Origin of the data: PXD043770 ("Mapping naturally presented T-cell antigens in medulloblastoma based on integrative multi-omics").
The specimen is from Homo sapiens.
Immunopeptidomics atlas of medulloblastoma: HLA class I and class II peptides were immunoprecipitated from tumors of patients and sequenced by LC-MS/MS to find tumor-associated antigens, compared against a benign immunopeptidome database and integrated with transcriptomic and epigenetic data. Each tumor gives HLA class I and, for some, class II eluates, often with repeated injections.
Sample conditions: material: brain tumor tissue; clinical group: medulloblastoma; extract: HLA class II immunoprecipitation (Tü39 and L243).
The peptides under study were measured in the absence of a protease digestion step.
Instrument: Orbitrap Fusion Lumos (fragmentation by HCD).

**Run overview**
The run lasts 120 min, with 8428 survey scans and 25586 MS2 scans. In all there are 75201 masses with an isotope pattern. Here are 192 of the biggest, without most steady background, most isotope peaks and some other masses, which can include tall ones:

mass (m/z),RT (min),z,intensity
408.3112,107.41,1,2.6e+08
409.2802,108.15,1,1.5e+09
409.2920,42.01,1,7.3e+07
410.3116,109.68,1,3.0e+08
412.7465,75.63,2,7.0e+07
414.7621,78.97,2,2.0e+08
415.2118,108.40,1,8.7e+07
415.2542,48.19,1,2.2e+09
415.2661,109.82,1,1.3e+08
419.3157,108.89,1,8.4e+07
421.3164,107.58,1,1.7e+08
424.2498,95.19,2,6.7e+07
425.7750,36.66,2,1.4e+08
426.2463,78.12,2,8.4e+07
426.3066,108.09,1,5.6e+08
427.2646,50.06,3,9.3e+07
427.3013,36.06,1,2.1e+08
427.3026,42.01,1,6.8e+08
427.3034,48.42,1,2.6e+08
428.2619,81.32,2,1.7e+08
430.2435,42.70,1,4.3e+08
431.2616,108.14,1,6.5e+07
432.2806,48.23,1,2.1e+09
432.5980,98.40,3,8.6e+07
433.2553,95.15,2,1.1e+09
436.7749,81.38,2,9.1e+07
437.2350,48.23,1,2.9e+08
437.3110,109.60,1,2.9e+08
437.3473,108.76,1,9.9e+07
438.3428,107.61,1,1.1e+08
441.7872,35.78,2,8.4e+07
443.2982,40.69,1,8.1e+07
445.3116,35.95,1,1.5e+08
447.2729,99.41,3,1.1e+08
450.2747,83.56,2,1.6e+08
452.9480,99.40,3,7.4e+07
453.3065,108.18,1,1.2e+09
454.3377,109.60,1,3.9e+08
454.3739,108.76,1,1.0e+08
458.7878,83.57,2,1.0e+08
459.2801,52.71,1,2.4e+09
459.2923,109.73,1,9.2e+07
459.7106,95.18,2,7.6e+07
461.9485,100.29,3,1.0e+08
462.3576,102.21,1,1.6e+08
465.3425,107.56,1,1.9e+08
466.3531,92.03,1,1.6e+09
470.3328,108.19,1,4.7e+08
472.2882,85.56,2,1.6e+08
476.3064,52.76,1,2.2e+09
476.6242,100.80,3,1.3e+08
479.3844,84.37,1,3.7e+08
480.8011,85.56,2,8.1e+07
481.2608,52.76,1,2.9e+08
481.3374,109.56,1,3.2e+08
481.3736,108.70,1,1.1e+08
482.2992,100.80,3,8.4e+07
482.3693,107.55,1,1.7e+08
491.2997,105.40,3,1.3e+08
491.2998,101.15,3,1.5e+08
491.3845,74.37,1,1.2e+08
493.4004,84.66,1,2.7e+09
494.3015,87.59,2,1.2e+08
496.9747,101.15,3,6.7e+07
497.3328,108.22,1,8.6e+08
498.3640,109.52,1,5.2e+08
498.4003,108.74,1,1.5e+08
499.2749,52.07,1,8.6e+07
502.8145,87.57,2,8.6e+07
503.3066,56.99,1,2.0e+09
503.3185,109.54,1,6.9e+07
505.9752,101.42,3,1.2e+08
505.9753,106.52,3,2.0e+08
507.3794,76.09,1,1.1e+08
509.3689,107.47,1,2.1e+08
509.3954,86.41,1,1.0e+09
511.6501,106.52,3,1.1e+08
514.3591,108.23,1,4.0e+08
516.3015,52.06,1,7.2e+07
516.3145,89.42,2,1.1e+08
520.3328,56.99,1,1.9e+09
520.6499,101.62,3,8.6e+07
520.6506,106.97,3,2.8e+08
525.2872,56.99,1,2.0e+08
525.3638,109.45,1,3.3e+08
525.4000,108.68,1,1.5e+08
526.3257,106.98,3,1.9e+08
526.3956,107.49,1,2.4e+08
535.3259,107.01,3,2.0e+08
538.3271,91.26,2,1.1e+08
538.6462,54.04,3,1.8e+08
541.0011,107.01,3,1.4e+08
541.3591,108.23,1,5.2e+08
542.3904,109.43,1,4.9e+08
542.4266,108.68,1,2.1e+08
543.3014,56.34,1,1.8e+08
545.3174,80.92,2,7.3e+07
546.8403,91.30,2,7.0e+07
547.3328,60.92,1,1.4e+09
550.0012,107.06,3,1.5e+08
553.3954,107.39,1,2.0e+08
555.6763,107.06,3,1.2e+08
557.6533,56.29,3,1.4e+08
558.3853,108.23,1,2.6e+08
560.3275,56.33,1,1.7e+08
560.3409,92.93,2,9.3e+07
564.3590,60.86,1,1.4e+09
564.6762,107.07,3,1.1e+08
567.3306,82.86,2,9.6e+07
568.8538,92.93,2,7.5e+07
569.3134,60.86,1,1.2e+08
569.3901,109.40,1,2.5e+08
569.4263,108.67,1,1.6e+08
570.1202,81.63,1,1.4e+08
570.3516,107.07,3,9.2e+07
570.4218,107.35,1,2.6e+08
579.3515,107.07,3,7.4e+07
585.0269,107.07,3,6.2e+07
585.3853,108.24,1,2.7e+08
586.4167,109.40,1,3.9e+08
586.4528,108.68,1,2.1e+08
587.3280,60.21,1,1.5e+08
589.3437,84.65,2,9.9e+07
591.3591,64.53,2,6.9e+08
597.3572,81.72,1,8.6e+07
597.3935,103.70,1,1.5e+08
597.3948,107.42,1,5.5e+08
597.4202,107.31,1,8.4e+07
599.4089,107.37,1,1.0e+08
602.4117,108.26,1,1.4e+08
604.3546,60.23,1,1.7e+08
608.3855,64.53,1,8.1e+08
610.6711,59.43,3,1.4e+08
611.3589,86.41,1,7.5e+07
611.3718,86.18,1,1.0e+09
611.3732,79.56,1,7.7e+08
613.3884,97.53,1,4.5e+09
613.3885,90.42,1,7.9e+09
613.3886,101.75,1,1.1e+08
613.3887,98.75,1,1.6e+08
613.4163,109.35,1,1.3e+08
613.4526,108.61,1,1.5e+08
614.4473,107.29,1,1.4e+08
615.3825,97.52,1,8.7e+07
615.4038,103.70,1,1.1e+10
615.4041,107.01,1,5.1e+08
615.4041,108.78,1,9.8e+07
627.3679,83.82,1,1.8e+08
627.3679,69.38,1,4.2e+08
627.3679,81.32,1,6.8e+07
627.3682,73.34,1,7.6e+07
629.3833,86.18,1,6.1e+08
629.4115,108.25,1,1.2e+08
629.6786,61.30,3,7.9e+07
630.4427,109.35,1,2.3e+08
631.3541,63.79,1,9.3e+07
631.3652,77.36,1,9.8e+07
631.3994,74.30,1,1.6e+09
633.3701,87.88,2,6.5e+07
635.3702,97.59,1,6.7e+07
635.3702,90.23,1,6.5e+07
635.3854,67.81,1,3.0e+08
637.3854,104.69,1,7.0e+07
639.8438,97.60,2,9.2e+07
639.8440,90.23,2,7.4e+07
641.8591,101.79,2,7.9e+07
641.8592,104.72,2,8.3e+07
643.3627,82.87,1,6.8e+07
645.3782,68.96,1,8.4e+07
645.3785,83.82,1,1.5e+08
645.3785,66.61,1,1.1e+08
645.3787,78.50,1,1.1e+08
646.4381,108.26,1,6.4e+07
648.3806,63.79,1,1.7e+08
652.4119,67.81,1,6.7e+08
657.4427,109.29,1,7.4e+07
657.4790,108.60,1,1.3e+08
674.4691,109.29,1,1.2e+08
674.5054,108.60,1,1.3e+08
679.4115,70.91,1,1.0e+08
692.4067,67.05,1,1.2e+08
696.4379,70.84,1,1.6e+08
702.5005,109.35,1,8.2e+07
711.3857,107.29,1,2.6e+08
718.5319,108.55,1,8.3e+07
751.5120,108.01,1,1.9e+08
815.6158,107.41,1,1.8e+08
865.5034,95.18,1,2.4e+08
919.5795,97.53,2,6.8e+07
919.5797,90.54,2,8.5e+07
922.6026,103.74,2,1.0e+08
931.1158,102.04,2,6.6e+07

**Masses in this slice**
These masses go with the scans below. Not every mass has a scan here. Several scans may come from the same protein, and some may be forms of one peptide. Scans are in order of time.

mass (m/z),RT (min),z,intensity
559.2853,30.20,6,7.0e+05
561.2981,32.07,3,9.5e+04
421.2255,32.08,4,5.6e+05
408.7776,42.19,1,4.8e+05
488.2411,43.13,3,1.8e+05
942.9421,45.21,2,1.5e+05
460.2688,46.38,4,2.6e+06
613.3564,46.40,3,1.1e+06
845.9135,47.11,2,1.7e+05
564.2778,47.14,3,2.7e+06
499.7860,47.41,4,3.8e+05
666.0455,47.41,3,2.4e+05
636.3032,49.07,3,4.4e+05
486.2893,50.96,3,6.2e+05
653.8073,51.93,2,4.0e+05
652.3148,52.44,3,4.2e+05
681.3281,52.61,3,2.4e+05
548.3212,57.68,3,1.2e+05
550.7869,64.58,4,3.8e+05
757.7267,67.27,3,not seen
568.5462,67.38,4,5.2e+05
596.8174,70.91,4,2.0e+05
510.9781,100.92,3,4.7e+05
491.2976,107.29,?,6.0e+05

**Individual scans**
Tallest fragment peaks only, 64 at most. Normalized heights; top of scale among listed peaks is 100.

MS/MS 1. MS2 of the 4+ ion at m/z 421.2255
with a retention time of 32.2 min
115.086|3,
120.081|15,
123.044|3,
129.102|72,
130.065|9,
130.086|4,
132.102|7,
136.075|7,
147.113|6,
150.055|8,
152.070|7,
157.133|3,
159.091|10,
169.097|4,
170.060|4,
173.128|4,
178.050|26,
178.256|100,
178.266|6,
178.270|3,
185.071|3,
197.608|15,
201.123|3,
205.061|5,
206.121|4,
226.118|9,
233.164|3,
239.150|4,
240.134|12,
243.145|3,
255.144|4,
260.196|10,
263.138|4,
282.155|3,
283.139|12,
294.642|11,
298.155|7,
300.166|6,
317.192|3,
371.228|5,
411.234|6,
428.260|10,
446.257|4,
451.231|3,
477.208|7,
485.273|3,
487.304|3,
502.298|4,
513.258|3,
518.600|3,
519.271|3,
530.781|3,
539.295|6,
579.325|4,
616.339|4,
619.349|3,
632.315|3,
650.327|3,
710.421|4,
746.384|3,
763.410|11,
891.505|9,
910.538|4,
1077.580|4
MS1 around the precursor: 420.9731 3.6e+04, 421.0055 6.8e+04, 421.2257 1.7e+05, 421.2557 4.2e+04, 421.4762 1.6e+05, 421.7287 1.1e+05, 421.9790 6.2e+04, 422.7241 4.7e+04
Proposed peptides:
1. PGPAAGPGGTRSPRAGYL (prob. 90%)
Protein: Rho GTPase-activating protein SYDE1 (SYDE1, Q6ZW31)
Fragment annotation:
132.102: y1
136.075: Y immonium
451.231: b6
530.781: y10-NH3^2
539.295: y10^2
579.325: y5
746.384: y7-NH3
763.410: y7
1077.580: y10

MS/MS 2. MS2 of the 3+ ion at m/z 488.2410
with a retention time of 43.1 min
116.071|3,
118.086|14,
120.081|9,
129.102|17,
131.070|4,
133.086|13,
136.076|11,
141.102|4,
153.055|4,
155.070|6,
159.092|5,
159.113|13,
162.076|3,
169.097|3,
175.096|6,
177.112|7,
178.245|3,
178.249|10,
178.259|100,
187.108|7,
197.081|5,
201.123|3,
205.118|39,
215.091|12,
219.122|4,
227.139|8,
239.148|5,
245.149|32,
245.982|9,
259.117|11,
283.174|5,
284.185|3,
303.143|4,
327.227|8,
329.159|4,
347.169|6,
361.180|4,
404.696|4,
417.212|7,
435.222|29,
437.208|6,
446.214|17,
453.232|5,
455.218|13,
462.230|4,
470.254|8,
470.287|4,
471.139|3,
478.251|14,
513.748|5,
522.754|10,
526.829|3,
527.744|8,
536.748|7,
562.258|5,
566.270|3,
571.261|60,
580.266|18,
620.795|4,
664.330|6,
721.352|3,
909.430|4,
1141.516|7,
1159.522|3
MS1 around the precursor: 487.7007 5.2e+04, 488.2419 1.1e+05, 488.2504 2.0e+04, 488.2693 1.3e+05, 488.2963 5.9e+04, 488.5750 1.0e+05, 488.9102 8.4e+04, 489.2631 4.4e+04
Proposed peptides:
1. RSPHWGSTYSVSV (prob. 99%)
Protein: Prostaglandin-H2 D-isomerase (PTGDS, P41222)
Fragment annotation:
118.086: y1
136.076: Y immonium
159.092: W immonium
187.108: y2-H2O
205.118: y2
361.180: b6^2
404.696: b7^2
446.214: b8-H2O^2
455.218: b8^2
478.251: b4
527.744: b9-H2O^2
536.748: b9^2
571.261: b10-H2O^2
580.266: b10^2
620.795: b11-H2O^2
664.330: b5
721.352: b6
909.430: b8
1141.516: b10-H2O
1159.522: b10

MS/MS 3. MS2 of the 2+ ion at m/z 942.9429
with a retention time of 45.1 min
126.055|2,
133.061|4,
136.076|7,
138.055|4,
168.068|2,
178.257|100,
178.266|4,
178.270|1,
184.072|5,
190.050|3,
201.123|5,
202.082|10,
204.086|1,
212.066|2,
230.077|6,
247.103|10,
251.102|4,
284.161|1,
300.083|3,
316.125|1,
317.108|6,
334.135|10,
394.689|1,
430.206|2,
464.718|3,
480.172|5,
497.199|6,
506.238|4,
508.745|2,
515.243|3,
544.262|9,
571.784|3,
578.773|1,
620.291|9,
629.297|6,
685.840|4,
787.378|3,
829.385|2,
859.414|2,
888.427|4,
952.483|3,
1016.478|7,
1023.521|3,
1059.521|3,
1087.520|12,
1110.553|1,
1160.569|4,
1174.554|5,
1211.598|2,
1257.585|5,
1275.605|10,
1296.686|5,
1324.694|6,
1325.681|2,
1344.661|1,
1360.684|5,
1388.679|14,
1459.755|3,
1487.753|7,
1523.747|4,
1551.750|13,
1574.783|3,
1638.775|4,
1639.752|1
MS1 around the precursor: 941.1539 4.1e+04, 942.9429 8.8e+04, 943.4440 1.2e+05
Proposed peptides:
1. DLPSRM[+15.9949]ATQASTLYSNN (prob. 99%)
Protein: NAD(P) transhydrogenase, mitochondrial (NNT, Q13423)
Fragment annotation:
133.061: y1
136.076: Y immonium
184.072: internal-SN-H2O
201.123: a2
202.082: internal-SN
230.077: y2-NH3
247.103: y2
251.102: internal-YS
316.125: y3-H2O
317.108: y3-NH3
334.135: y3
480.172: y4-NH3
497.199: y4
508.745: b9^2
544.262: b10^2
578.773: b11-H2O^2
629.297: b12-H2O^2
685.840: b13-H2O^2
787.378: b7
888.427: b8
952.483: b9-CH4SO
1016.478: b9
1023.521: b10-CH4SO
1059.521: a10
1087.520: b10
1110.553: b11-CH4SO
1174.554: b11
1211.598: b12-CH4SO
1257.585: b12-H2O
1275.605: b12
1360.684: a13
1388.679: b13
1487.753: b14-CH4SO
1523.747: a14
1551.750: b14
1574.783: b15-CH4SO
1638.775: b15
1639.752: y15-NH3

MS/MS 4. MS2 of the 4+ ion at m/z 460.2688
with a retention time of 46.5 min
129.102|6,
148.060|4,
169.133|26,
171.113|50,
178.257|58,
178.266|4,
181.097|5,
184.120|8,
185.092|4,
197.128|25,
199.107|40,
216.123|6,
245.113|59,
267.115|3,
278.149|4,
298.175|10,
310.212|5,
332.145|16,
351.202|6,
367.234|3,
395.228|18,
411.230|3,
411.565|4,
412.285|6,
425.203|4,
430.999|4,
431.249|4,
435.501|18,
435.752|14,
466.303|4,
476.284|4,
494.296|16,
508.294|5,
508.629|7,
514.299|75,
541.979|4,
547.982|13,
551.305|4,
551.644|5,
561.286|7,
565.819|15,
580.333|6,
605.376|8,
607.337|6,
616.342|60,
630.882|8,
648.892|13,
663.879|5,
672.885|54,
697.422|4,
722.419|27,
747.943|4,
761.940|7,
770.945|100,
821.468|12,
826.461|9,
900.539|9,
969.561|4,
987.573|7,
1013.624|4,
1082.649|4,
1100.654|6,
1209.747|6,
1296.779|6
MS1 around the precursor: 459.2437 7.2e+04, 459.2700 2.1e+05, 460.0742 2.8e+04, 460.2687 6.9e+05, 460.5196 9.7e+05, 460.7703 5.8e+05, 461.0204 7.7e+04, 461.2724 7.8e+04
Proposed peptides:
1. VPTPVITWRKVTKSPE (prob. 99%)
Protein: Insulin-like growth factor-binding protein-like 1 (IGFBPL1, Q8WX77)
Fragment annotation:
148.060: y1
169.133: a2
171.113: internal-PT-CO
181.097: internal-PT-H2O
185.092: internal-SP
197.128: b2
199.107: internal-PT
245.113: y2
298.175: b3
310.212: internal-PVI
332.145: y3
367.234: a4
395.228: b4
411.230: y10^3
411.565: y10^3 13C
435.501: y15^4
435.752: y15^4 13C
466.303: a5
476.284: b5-H2O
494.296: b5
514.299: y13^3
547.982: y14^3
561.286: y5
565.819: y9^2
580.333: y15^3
607.337: y10-H2O^2
616.342: y10^2
630.882: b11-NH3^2
663.879: y11-H2O^2
672.885: y11^2
722.419: y12^2
761.940: y13-H2O^2
770.945: y13^2
821.468: y14^2

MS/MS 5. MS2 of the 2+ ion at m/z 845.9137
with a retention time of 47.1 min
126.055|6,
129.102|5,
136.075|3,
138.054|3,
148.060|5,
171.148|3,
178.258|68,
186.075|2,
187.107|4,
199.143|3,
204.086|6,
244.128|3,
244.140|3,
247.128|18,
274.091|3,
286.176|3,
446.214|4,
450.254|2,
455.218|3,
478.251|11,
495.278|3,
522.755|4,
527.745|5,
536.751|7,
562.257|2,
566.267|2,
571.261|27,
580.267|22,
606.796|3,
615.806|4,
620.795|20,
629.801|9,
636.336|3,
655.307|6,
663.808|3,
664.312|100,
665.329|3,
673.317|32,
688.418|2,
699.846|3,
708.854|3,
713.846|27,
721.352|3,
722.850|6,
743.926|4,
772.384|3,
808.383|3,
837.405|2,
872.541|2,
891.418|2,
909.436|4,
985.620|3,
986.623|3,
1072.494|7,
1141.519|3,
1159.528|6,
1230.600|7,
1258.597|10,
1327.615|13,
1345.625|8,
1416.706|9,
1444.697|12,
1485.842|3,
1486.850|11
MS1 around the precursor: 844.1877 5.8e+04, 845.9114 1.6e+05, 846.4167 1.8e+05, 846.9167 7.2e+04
Against scan 2, this peptide measures about 228.11 Da heavier. Recurring here: scan 2's b4, b6, b8, b8^2, b9^2, b10 and b10^2.
Proposed peptides:
1. RSPHWGSTYSVSVVE (prob. 99%)
Protein: Prostaglandin-H2 D-isomerase (PTGDS, P41222)
Fragment annotation:
136.075: Y immonium
148.060: y1
171.148: internal-VV-CO
187.107: internal-SV
199.143: internal-VV
244.140: b2
247.128: y2
286.176: internal-VSV
446.214: b8-H2O^2
450.254: a4
455.218: b8^2
478.251: b4
527.745: b9-H2O^2
536.751: b9^2
571.261: b10-H2O^2
580.267: b10^2
620.795: b11-H2O^2
629.801: b11^2
664.312: b12-H2O^2
673.317: b12^2
713.846: b13-H2O^2
721.352: b6
722.850: b13^2
772.384: b14^2
808.383: b7
837.405: precursor-NH3^2
891.418: b8-H2O
909.436: b8
1072.494: b9
1141.519: b10-H2O
1159.528: b10
1230.600: a11
1258.597: b11
1327.615: b12-H2O
1345.625: b12
1416.706: a13
1444.697: b13

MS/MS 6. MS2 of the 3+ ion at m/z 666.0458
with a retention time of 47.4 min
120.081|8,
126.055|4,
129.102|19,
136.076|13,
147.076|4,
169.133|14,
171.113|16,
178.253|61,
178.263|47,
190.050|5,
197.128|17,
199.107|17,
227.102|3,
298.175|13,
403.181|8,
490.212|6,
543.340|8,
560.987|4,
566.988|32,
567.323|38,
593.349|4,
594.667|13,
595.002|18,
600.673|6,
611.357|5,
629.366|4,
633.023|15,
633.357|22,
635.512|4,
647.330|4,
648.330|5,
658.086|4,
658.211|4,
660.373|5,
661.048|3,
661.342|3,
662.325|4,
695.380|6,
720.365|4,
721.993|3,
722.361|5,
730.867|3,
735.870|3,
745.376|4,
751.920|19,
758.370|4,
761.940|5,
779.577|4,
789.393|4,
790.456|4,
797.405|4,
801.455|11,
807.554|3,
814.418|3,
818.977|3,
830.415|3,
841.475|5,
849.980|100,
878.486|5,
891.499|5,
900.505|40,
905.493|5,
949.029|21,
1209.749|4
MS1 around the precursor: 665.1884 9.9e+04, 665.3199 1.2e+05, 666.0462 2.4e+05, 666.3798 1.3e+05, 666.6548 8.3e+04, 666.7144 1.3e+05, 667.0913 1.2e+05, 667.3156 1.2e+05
Relative to scan 4, this peptide measures about 158.07 Da heavier. Shared peaks include that scan's b2 and b3. Shifted by that mass, divided by the ion's charge: scan 4's y2 to 403.181 (y4 here), y3 to 490.212 (y5 here), y10^2 to 695.380 (y12^2 here), y11^2 to 751.920 (y13^2 here), y12^2 to 801.455 (y14^2 here).
Proposed peptides:
1. VPTPVITWRKVTKSPEGT (prob. 90%)
Protein: Insulin-like growth factor-binding protein-like 1 (IGFBPL1, Q8WX77)
Fragment annotation:
169.133: a2
197.128: b2
298.175: b3
403.181: y4
490.212: y5
566.988: y15^3
567.323: y15^3 13C
600.673: y16^3
633.023: y17^3
633.357: y17^3 13C
660.373: precursor-NH3^3
695.380: y12^2
751.920: y13^2
801.455: y14^2
841.475: y15-NH3^2
849.980: y15^2
891.499: y16-H2O^2
900.505: y16^2
949.029: y17^2

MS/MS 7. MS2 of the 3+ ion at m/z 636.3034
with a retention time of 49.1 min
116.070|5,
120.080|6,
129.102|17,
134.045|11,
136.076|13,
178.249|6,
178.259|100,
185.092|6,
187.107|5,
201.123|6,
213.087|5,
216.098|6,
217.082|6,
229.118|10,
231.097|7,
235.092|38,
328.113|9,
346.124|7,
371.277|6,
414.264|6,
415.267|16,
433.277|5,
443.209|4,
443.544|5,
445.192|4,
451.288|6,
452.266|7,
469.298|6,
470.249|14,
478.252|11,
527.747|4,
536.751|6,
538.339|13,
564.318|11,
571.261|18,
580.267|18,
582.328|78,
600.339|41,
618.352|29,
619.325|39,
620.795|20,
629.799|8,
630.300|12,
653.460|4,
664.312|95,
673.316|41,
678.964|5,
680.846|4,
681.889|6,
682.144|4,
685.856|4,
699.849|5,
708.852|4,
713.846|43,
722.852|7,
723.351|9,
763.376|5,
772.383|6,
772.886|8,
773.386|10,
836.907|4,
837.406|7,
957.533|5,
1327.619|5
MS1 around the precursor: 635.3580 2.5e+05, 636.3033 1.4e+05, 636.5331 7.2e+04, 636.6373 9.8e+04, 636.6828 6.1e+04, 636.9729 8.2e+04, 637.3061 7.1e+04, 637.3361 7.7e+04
Relative to scan 5, this peptide measures about 216.08 Da heavier. Shared peaks include scan 5's b4, b9^2, b10^2, b11^2, b12^2, b13^2 and b14^2.
Proposed peptides:
1. RSPHWGSTYSVSVVETD (prob. 99%)
Protein: Prostaglandin-H2 D-isomerase (PTGDS, P41222)
Fragment annotation:
134.045: y1
136.076: Y immonium
185.092: internal-SP
187.107: internal-SV
201.123: internal-VE-CO
213.087: internal-ET-H2O
217.082: y2-H2O
229.118: internal-VE
231.097: internal-ET
235.092: y2
346.124: y3-H2O
445.192: y4-H2O
478.252: b4
527.747: b9-H2O^2
536.751: b9^2
571.261: b10-H2O^2
580.267: b10^2
620.795: b11-H2O^2
629.799: b11^2
630.300: precursor-H2O^3
664.312: b12-H2O^2
673.316: b12^2
713.846: b13-H2O^2
722.852: b13^2
723.351: b13^2 13C
763.376: b14-H2O^2
772.383: b14^2
772.886: b14^2 13C
773.386: b14^2 13C2
836.907: b15^2
837.406: b15^2 13C
1327.619: b12-H2O

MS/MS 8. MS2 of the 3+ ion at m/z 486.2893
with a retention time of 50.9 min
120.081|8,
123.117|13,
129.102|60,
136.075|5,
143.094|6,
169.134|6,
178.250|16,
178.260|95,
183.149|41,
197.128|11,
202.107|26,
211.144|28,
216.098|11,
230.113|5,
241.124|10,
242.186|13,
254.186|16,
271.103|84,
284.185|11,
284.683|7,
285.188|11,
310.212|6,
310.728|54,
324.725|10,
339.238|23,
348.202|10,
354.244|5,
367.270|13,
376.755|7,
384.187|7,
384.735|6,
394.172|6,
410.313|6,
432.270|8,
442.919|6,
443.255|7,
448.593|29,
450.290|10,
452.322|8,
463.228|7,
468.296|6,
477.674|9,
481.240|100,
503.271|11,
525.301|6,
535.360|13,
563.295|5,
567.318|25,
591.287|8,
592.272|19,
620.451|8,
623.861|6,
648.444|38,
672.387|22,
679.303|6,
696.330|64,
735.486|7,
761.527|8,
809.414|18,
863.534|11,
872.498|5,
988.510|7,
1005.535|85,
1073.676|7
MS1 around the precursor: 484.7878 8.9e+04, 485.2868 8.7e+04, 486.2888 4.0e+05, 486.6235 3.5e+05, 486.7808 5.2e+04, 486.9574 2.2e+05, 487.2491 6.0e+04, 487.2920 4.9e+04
Proposed peptides:
1. LPLKPVISQPIHD (prob. 99%)
Protein: Nuclear factor NF-kappa-B p100 subunit (NFKB2, Q00653)
Fragment annotation:
169.134: internal-PV-CO
183.149: a2
197.128: internal-PV
211.144: b2
216.098: internal-SQ
241.124: y4^2
242.186: internal-LK
271.103: y2
310.212: internal-PVI
324.725: b6^2
339.238: internal-PLK
348.202: internal-PIH
384.187: y3
448.593: y12^3
452.322: b4
463.228: y4-H2O
481.240: y4
503.271: y9^2
525.301: internal-PVISQ
535.360: internal-PLKPV
567.318: y10^2
591.287: y5-H2O
592.272: y5-NH3
620.451: a6
623.861: y11^2
648.444: b6
672.387: y12^2
679.303: y6-NH3
696.330: y6
761.527: b7
809.414: y7
988.510: y9-NH3
1005.535: y9
1073.676: b10

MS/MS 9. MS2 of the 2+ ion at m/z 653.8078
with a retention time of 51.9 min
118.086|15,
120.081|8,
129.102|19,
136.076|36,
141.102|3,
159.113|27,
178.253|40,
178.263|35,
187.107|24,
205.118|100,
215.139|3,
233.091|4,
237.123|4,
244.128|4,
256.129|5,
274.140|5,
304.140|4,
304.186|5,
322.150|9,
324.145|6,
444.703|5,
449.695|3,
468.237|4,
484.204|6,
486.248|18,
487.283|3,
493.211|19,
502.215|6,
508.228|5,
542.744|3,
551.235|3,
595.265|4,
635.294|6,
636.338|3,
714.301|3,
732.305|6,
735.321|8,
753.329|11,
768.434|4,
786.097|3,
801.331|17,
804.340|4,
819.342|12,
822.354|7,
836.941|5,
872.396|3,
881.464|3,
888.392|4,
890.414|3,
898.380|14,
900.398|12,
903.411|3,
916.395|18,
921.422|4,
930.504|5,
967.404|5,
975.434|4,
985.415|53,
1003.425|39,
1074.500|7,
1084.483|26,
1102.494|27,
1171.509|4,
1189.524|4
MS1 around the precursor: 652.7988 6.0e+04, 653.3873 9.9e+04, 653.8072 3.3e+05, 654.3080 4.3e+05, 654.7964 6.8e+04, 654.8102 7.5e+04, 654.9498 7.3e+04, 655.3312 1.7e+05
Relative to scan 2, this peptide measures about 156.10 Da lighter. Recurring here: scan 2's y1 and y2. Shifted by that mass, divided by the ion's charge: scan 2's b4 to 322.150 (b3 here), b5 to 508.228 (b4 here), b8 to 753.329 (b7 here), b10 to 1003.425 (b9 here), b10^2 to 502.215 (b9^2 here).
Proposed peptides:
1. SPHWGSTYSVSV (prob. 99%)
Protein: Prostaglandin-H2 D-isomerase (PTGDS, P41222)
Fragment annotation:
118.086: y1
136.076: Y immonium
187.107: y2-H2O
205.118: y2
256.129: internal-SVS-H2O
274.140: internal-SVS
304.140: b3-H2O
304.186: y3
322.150: b3
324.145: internal-HW
449.695: b8-H2O^2
493.211: b9-H2O^2
502.215: b9^2
508.228: b4
542.744: b10-H2O^2
595.265: b11^2
735.321: b7-H2O
753.329: b7
898.380: b8-H2O
916.395: b8
975.434: a9
985.415: b9-H2O
1003.425: b9
1074.500: a10
1084.483: b10-H2O
1102.494: b10
1171.509: b11-H2O
1189.524: b11

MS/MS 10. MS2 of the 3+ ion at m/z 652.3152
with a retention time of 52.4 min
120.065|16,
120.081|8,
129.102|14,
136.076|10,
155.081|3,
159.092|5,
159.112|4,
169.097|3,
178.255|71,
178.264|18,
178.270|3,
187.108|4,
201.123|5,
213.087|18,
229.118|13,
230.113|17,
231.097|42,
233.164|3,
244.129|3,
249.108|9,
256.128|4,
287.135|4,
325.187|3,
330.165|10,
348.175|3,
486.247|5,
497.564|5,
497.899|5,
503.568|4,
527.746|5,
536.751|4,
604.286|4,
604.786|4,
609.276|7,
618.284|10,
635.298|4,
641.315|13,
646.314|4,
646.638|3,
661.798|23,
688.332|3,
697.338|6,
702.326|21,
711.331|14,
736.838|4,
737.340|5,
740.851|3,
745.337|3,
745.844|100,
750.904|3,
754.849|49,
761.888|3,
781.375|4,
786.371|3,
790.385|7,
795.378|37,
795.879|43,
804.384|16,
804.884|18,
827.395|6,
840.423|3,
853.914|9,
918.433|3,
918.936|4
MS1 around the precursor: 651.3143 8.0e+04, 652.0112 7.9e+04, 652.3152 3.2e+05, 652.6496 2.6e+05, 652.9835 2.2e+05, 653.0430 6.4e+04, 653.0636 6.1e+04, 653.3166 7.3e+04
Proposed peptides:
1. YRSPHWGSTYSVSVVET (prob. 99%)
Protein: Prostaglandin-H2 D-isomerase (PTGDS, P41222)
Fragment annotation:
120.065: y1
136.076: Y immonium
159.092: W immonium
159.112: internal-SV-CO
169.097: internal-SV-H2O
187.108: internal-SV
201.123: internal-VE-CO
229.118: internal-VE
231.097: y2-H2O
249.108: y2
330.165: y3-H2O
348.175: y3
486.247: b4-H2O
527.746: b9-H2O^2
536.751: b9^2
609.276: b10-H2O^2
618.284: b10^2
641.315: b5
646.314: precursor-H2O^3
646.638: precursor-NH3^3
661.798: b11^2
702.326: b12-H2O^2
711.331: b12^2
745.844: b13-H2O^2
754.849: b13^2
795.378: b14-H2O^2
795.879: b14-H2O^2 13C
804.384: b14^2
804.884: b14^2 13C
827.395: b6
853.914: b15^2
918.433: b16^2
918.936: b16^2 13C

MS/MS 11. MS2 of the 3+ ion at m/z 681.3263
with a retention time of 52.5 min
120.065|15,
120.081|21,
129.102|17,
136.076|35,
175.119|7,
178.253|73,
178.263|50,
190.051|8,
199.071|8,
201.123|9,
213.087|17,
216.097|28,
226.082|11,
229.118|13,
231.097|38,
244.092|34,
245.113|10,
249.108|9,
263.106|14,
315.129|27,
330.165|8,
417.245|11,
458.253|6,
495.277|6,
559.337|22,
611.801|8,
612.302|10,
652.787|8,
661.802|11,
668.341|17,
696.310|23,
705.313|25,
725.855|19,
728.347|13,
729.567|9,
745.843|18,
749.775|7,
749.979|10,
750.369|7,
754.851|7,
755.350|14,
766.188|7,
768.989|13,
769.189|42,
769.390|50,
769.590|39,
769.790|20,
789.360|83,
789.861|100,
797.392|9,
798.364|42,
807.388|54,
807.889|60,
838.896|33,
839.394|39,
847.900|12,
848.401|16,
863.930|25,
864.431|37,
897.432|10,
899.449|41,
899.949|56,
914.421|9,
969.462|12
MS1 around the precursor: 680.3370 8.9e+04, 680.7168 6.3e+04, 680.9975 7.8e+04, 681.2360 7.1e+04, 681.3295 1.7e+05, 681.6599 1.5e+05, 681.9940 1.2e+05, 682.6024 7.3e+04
Relative to scan 10, this peptide measures about 87.03 Da heavier. Recurring here: scan 10's y1 and y2. Shifted by that mass, divided by the ion's charge: that scan's b5 to 728.347 (b6 here), b6 to 914.421 (b7 here), b10^2 to 661.802 (b11^2 here), b11^2 to 705.313 (b12^2 here), b12^2 to 754.851 (b13^2 here).
Proposed peptides:
1. SYRSPHWGSTYSVSVVET (prob. 99%)
Protein: Prostaglandin-H2 D-isomerase (PTGDS, P41222)
Fragment annotation:
120.065: y1
136.076: Y immonium
231.097: y2-H2O
249.108: y2
330.165: y3-H2O
652.787: b11-H2O^2
661.802: b11^2
696.310: b12-H2O^2
705.313: b12^2
728.347: b6
745.843: b13-H2O^2
754.851: b13^2
789.360: b14-H2O^2
789.861: b14-H2O^2 13C
798.364: b14^2
838.896: b15-H2O^2
839.394: b15-H2O^2 13C
847.900: b15^2
848.401: b15^2 13C
897.432: b16^2
914.421: b7
969.462: y17-NH3^2

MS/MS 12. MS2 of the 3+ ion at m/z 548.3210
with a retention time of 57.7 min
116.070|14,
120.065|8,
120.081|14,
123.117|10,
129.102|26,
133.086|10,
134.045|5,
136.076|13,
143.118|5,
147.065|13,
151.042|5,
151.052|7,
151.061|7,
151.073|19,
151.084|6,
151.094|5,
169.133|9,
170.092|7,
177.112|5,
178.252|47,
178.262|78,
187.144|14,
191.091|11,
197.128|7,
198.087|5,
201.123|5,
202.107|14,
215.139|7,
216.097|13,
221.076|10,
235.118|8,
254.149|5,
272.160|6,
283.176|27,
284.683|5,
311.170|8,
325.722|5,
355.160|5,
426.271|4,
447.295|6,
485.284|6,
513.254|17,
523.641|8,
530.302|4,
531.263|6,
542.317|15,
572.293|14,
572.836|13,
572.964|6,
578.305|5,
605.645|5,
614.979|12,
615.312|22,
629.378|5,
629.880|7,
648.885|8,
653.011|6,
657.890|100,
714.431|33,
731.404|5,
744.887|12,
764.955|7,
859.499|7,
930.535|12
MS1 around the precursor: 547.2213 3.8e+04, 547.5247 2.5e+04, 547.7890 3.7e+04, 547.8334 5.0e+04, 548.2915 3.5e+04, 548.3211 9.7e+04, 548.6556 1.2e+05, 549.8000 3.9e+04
Proposed peptides:
1. GGTIGLTIAKRIQISD (prob. 99%)
Protein: NAD(P) transhydrogenase, mitochondrial (NNT, Q13423)
Fragment annotation:
134.045: y1
198.087: b3-H2O
216.097: b3
221.076: y2
254.149: internal-GTI-H2O
272.160: internal-GTI
311.170: b4-H2O
542.317: precursor-H2O^3
572.836: y10^2
629.378: y11^2
629.880: y11^2 13C
648.885: y12-H2O^2
657.890: y12^2
714.431: y13^2
731.404: y6
764.955: y14^2
859.499: y7
930.535: y8

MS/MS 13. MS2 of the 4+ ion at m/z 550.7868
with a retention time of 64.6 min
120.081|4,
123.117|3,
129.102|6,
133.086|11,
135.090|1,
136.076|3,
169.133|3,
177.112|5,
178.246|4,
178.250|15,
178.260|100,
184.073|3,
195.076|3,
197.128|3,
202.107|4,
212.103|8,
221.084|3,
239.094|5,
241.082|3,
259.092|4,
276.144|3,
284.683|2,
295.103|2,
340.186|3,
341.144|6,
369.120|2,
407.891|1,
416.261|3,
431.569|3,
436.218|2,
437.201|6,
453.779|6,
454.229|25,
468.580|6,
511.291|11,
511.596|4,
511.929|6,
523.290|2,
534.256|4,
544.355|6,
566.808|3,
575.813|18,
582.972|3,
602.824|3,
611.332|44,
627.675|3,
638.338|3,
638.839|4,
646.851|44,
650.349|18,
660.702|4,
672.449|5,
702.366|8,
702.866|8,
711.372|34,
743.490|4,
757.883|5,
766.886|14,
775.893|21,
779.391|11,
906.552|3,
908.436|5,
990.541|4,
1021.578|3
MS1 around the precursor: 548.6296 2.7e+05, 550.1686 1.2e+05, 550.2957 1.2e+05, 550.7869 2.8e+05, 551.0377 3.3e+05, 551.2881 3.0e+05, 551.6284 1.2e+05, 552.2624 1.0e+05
Proposed peptides:
1. NPELPVEEAAEDYAKKLRQ (prob. 99%)
Protein: 6-phosphogluconolactonase (PGLS, O95336)
Fragment annotation:
136.076: Y immonium
169.133: internal-PV-CO
195.076: b2-NH3
197.128: internal-PV
212.103: b2
241.082: internal-EE-H2O
259.092: internal-EE
340.186: internal-PEL
341.144: b3
407.891: y10^3
416.261: y3
431.569: y11^3
436.218: b4-H2O
437.201: b4-NH3
453.779: y7^2
454.229: b4
511.291: y8^2
534.256: b5-NH3
544.355: y4
566.808: y9-H2O^2
575.813: y9^2
582.972: y15^3
602.824: y10-NH3^2
611.332: y10^2
638.338: y11-NH3^2
638.839: y11-NH3^2 13C
646.851: y11^2
650.349: b6
672.449: y5
702.366: y12-H2O^2
702.866: y12-H2O^2 13C
711.372: y12^2
743.490: y6
766.886: y13-H2O^2
775.893: y13^2
779.391: b7
906.552: y7
908.436: b8
1021.578: y8

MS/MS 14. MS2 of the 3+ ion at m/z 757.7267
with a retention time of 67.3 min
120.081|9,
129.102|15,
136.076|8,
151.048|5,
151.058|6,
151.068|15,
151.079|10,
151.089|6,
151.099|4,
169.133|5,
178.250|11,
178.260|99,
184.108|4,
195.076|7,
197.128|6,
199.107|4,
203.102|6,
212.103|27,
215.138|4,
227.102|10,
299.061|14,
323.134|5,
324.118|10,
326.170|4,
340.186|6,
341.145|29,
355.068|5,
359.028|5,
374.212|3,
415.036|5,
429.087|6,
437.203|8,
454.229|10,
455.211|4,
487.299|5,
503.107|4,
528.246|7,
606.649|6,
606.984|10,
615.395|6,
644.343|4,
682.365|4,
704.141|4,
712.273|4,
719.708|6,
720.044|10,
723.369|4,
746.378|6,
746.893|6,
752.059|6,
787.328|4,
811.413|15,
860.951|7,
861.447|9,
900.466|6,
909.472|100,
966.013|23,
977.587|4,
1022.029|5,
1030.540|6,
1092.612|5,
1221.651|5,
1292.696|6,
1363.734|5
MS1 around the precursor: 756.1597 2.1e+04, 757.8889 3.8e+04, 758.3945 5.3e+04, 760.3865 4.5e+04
Compared with scan 13, this peptide measures about 71.04 Da heavier. Recurring here: scan 13's b2, b3 and b4. Moved by the same mass, divided by the ion's charge: that scan's y3 to 487.299 (y4 here), y4 to 615.395 (y5 here), y7 to 977.587 (y8 here), y8 to 1092.612 (y9 here), y11^2 to 682.365 (y12^2 here).
Proposed peptides:
1. NPELPVEEAAEDYAKKLRQA (prob. 99%)
Protein: 6-phosphogluconolactonase (PGLS, O95336)
Fragment annotation:
136.076: Y immonium
169.133: internal-PV-CO
184.108: a2
195.076: b2-NH3
197.128: internal-PV
199.107: internal-PE-CO
212.103: b2
227.102: internal-PE
323.134: b3-H2O
324.118: b3-NH3
326.170: internal-PVE
340.186: internal-PEL
341.145: b3
374.212: y3
437.203: b4-NH3
454.229: b4
455.211: internal-PVEE
487.299: y4
615.395: y5
644.343: y17^3
682.365: y12^2
719.708: y19^3
720.044: y19^3 13C
746.893: y13^2
811.413: y14^2
860.951: y15^2
861.447: y15^2 13C
900.466: y16-H2O^2
909.472: y16^2
966.013: y17^2
977.587: y8
1022.029: y18-NH3^2
1030.540: y18^2
1092.612: y9
1221.651: y10
1292.696: y11
1363.734: y12

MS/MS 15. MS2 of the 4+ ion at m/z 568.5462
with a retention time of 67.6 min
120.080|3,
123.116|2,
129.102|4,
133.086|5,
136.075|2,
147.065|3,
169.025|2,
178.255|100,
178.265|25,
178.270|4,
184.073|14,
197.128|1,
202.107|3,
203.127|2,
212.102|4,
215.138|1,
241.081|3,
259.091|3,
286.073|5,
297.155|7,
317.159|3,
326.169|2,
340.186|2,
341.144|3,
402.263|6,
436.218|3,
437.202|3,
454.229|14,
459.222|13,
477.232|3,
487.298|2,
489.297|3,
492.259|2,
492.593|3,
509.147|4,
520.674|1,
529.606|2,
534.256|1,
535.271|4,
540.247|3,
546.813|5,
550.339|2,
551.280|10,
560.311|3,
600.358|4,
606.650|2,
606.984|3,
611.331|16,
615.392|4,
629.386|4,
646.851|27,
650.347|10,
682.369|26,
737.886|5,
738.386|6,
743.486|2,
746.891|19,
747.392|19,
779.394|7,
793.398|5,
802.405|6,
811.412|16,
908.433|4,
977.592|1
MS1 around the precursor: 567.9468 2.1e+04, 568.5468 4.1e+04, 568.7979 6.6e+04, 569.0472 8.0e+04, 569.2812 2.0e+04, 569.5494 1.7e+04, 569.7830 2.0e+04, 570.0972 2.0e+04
The same neutral mass as scan 14, at another charge and at about the same time. Recurring here: scan 14's b3, b4, y4, y5, y8, y12^2, y13^2 and y14^2.
Proposed peptides:
1. NPELPVEEAAEDYAKKLRQA (prob. 99%)
Protein: 6-phosphogluconolactonase (PGLS, O95336)
Fragment annotation:
136.075: Y immonium
197.128: internal-PV
212.102: b2
241.081: internal-EE-H2O
259.091: internal-EE
326.169: internal-PVE
340.186: internal-PEL
341.144: b3
436.218: b4-H2O
437.202: b4-NH3
454.229: b4
487.298: y4
489.297: y8^2
534.256: b5-NH3
546.813: y9^2
551.280: b5
606.650: y16^3
606.984: y16^3 13C
611.331: y10^2
615.392: y5
646.851: y11^2
650.347: b6
682.369: y12^2
737.886: y13-H2O^2
738.386: y13-H2O^2 13C
743.486: y6
746.891: y13^2
747.392: y13^2 13C
779.394: b7
802.405: y14-H2O^2
811.412: y14^2
908.433: b8
977.592: y8

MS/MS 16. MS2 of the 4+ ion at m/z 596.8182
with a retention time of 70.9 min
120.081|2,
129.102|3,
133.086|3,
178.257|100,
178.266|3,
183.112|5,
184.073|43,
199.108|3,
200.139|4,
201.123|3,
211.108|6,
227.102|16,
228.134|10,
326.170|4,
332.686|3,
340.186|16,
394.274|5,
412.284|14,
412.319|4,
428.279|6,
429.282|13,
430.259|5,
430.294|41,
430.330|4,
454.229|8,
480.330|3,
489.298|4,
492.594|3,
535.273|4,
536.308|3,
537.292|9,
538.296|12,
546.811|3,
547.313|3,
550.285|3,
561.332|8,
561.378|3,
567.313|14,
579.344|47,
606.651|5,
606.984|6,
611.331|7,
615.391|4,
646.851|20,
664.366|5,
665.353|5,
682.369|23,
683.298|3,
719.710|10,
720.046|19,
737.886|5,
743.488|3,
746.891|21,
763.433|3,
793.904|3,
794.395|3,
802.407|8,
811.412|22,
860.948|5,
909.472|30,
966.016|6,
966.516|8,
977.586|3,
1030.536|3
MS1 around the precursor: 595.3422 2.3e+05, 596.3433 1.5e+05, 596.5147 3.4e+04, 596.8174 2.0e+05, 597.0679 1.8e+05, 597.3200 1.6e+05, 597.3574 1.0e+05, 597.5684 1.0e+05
Relative to scan 14, this peptide measures about 113.09 Da heavier. Recurring here: that scan's y12^2, y13^2, y14^2, y15^2, y16^2, y17^2, y18^2 and y19^3. Moved by the same mass: scan 14's b3 to 454.229 (b4 here), b4 to 567.313 (b5 here).
Proposed peptides:
1. INPELPVEEAAEDYAKKLRQA (prob. 99%)
Protein: 6-phosphogluconolactonase (PGLS, O95336)
Fragment annotation:
200.139: a2
211.108: b2-NH3
228.134: b2
326.170: internal-PVE
340.186: internal-PEL
454.229: b4
489.298: y8^2
536.308: internal-PELPV
538.296: y9-NH3^2
546.811: y9^2
547.313: y9^2 13C
550.285: b5-NH3
567.313: b5
606.651: y16^3
606.984: y16^3 13C
611.331: y10^2
615.391: y5
646.851: y11^2
664.366: b6
665.353: internal-PELPVE
682.369: y12^2
719.710: y19^3
720.046: y19^3 13C
737.886: y13-H2O^2
743.488: y6
746.891: y13^2
763.433: b7
802.407: y14-H2O^2
811.412: y14^2
860.948: y15^2
909.472: y16^2
966.016: y17^2
966.516: y17^2 13C
977.586: y8
1030.536: y18^2

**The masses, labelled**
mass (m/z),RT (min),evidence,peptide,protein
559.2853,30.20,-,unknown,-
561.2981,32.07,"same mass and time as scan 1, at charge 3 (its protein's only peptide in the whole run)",PGPAAGPGGTRSPRAGYL,SYDE1 (rests on one peptide)
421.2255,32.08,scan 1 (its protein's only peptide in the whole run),PGPAAGPGGTRSPRAGYL,SYDE1 (rests on one peptide)
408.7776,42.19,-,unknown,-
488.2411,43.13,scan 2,RSPHWGSTYSVSV,PTGDS
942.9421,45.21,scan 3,DLPSRM[+15.9949]ATQASTLYSNN,NNT
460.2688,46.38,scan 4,VPTPVITWRKVTKSPE,IGFBPL1
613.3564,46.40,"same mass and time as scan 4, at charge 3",VPTPVITWRKVTKSPE,IGFBPL1
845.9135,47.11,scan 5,RSPHWGSTYSVSVVE,PTGDS
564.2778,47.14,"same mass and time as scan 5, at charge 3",RSPHWGSTYSVSVVE,PTGDS
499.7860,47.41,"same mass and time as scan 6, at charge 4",VPTPVITWRKVTKSPEGT,IGFBPL1
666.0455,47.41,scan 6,VPTPVITWRKVTKSPEGT,IGFBPL1
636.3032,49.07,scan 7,RSPHWGSTYSVSVVETD,PTGDS
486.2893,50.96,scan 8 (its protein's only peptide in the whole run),LPLKPVISQPIHD,NFKB2 (rests on one peptide)
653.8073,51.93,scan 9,SPHWGSTYSVSV,PTGDS
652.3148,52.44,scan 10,YRSPHWGSTYSVSVVET,PTGDS
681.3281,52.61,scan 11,SYRSPHWGSTYSVSVVET,PTGDS
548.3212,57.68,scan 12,GGTIGLTIAKRIQISD,NNT
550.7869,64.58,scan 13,NPELPVEEAAEDYAKKLRQ,PGLS
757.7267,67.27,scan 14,NPELPVEEAAEDYAKKLRQA,PGLS
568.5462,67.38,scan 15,NPELPVEEAAEDYAKKLRQA,PGLS
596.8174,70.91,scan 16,INPELPVEEAAEDYAKKLRQA,PGLS
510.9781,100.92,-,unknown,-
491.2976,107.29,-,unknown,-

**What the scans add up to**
- Scans 2, 5, 7, 9, 10 and 11: 6 peptides of Prostaglandin-H2 D-isomerase (PTGDS, P41222). These scans cover residues 106-124 of its 190 residues.
- Scans 3 and 12: 2 peptides of NAD(P) transhydrogenase, mitochondrial (NNT, Q13423). These scans cover residues 375-391 and 683-698 of its 1086 residues.
- Scans 4 and 6: 2 peptides of Insulin-like growth factor-binding protein-like 1 (IGFBPL1, Q8WX77). These scans cover residues 181-198 of its 278 residues.
- Scans 13, 14, 15 and 16: 3 peptides of 6-phosphogluconolactonase (PGLS, O95336). These scans cover residues 113-133 of its 258 residues.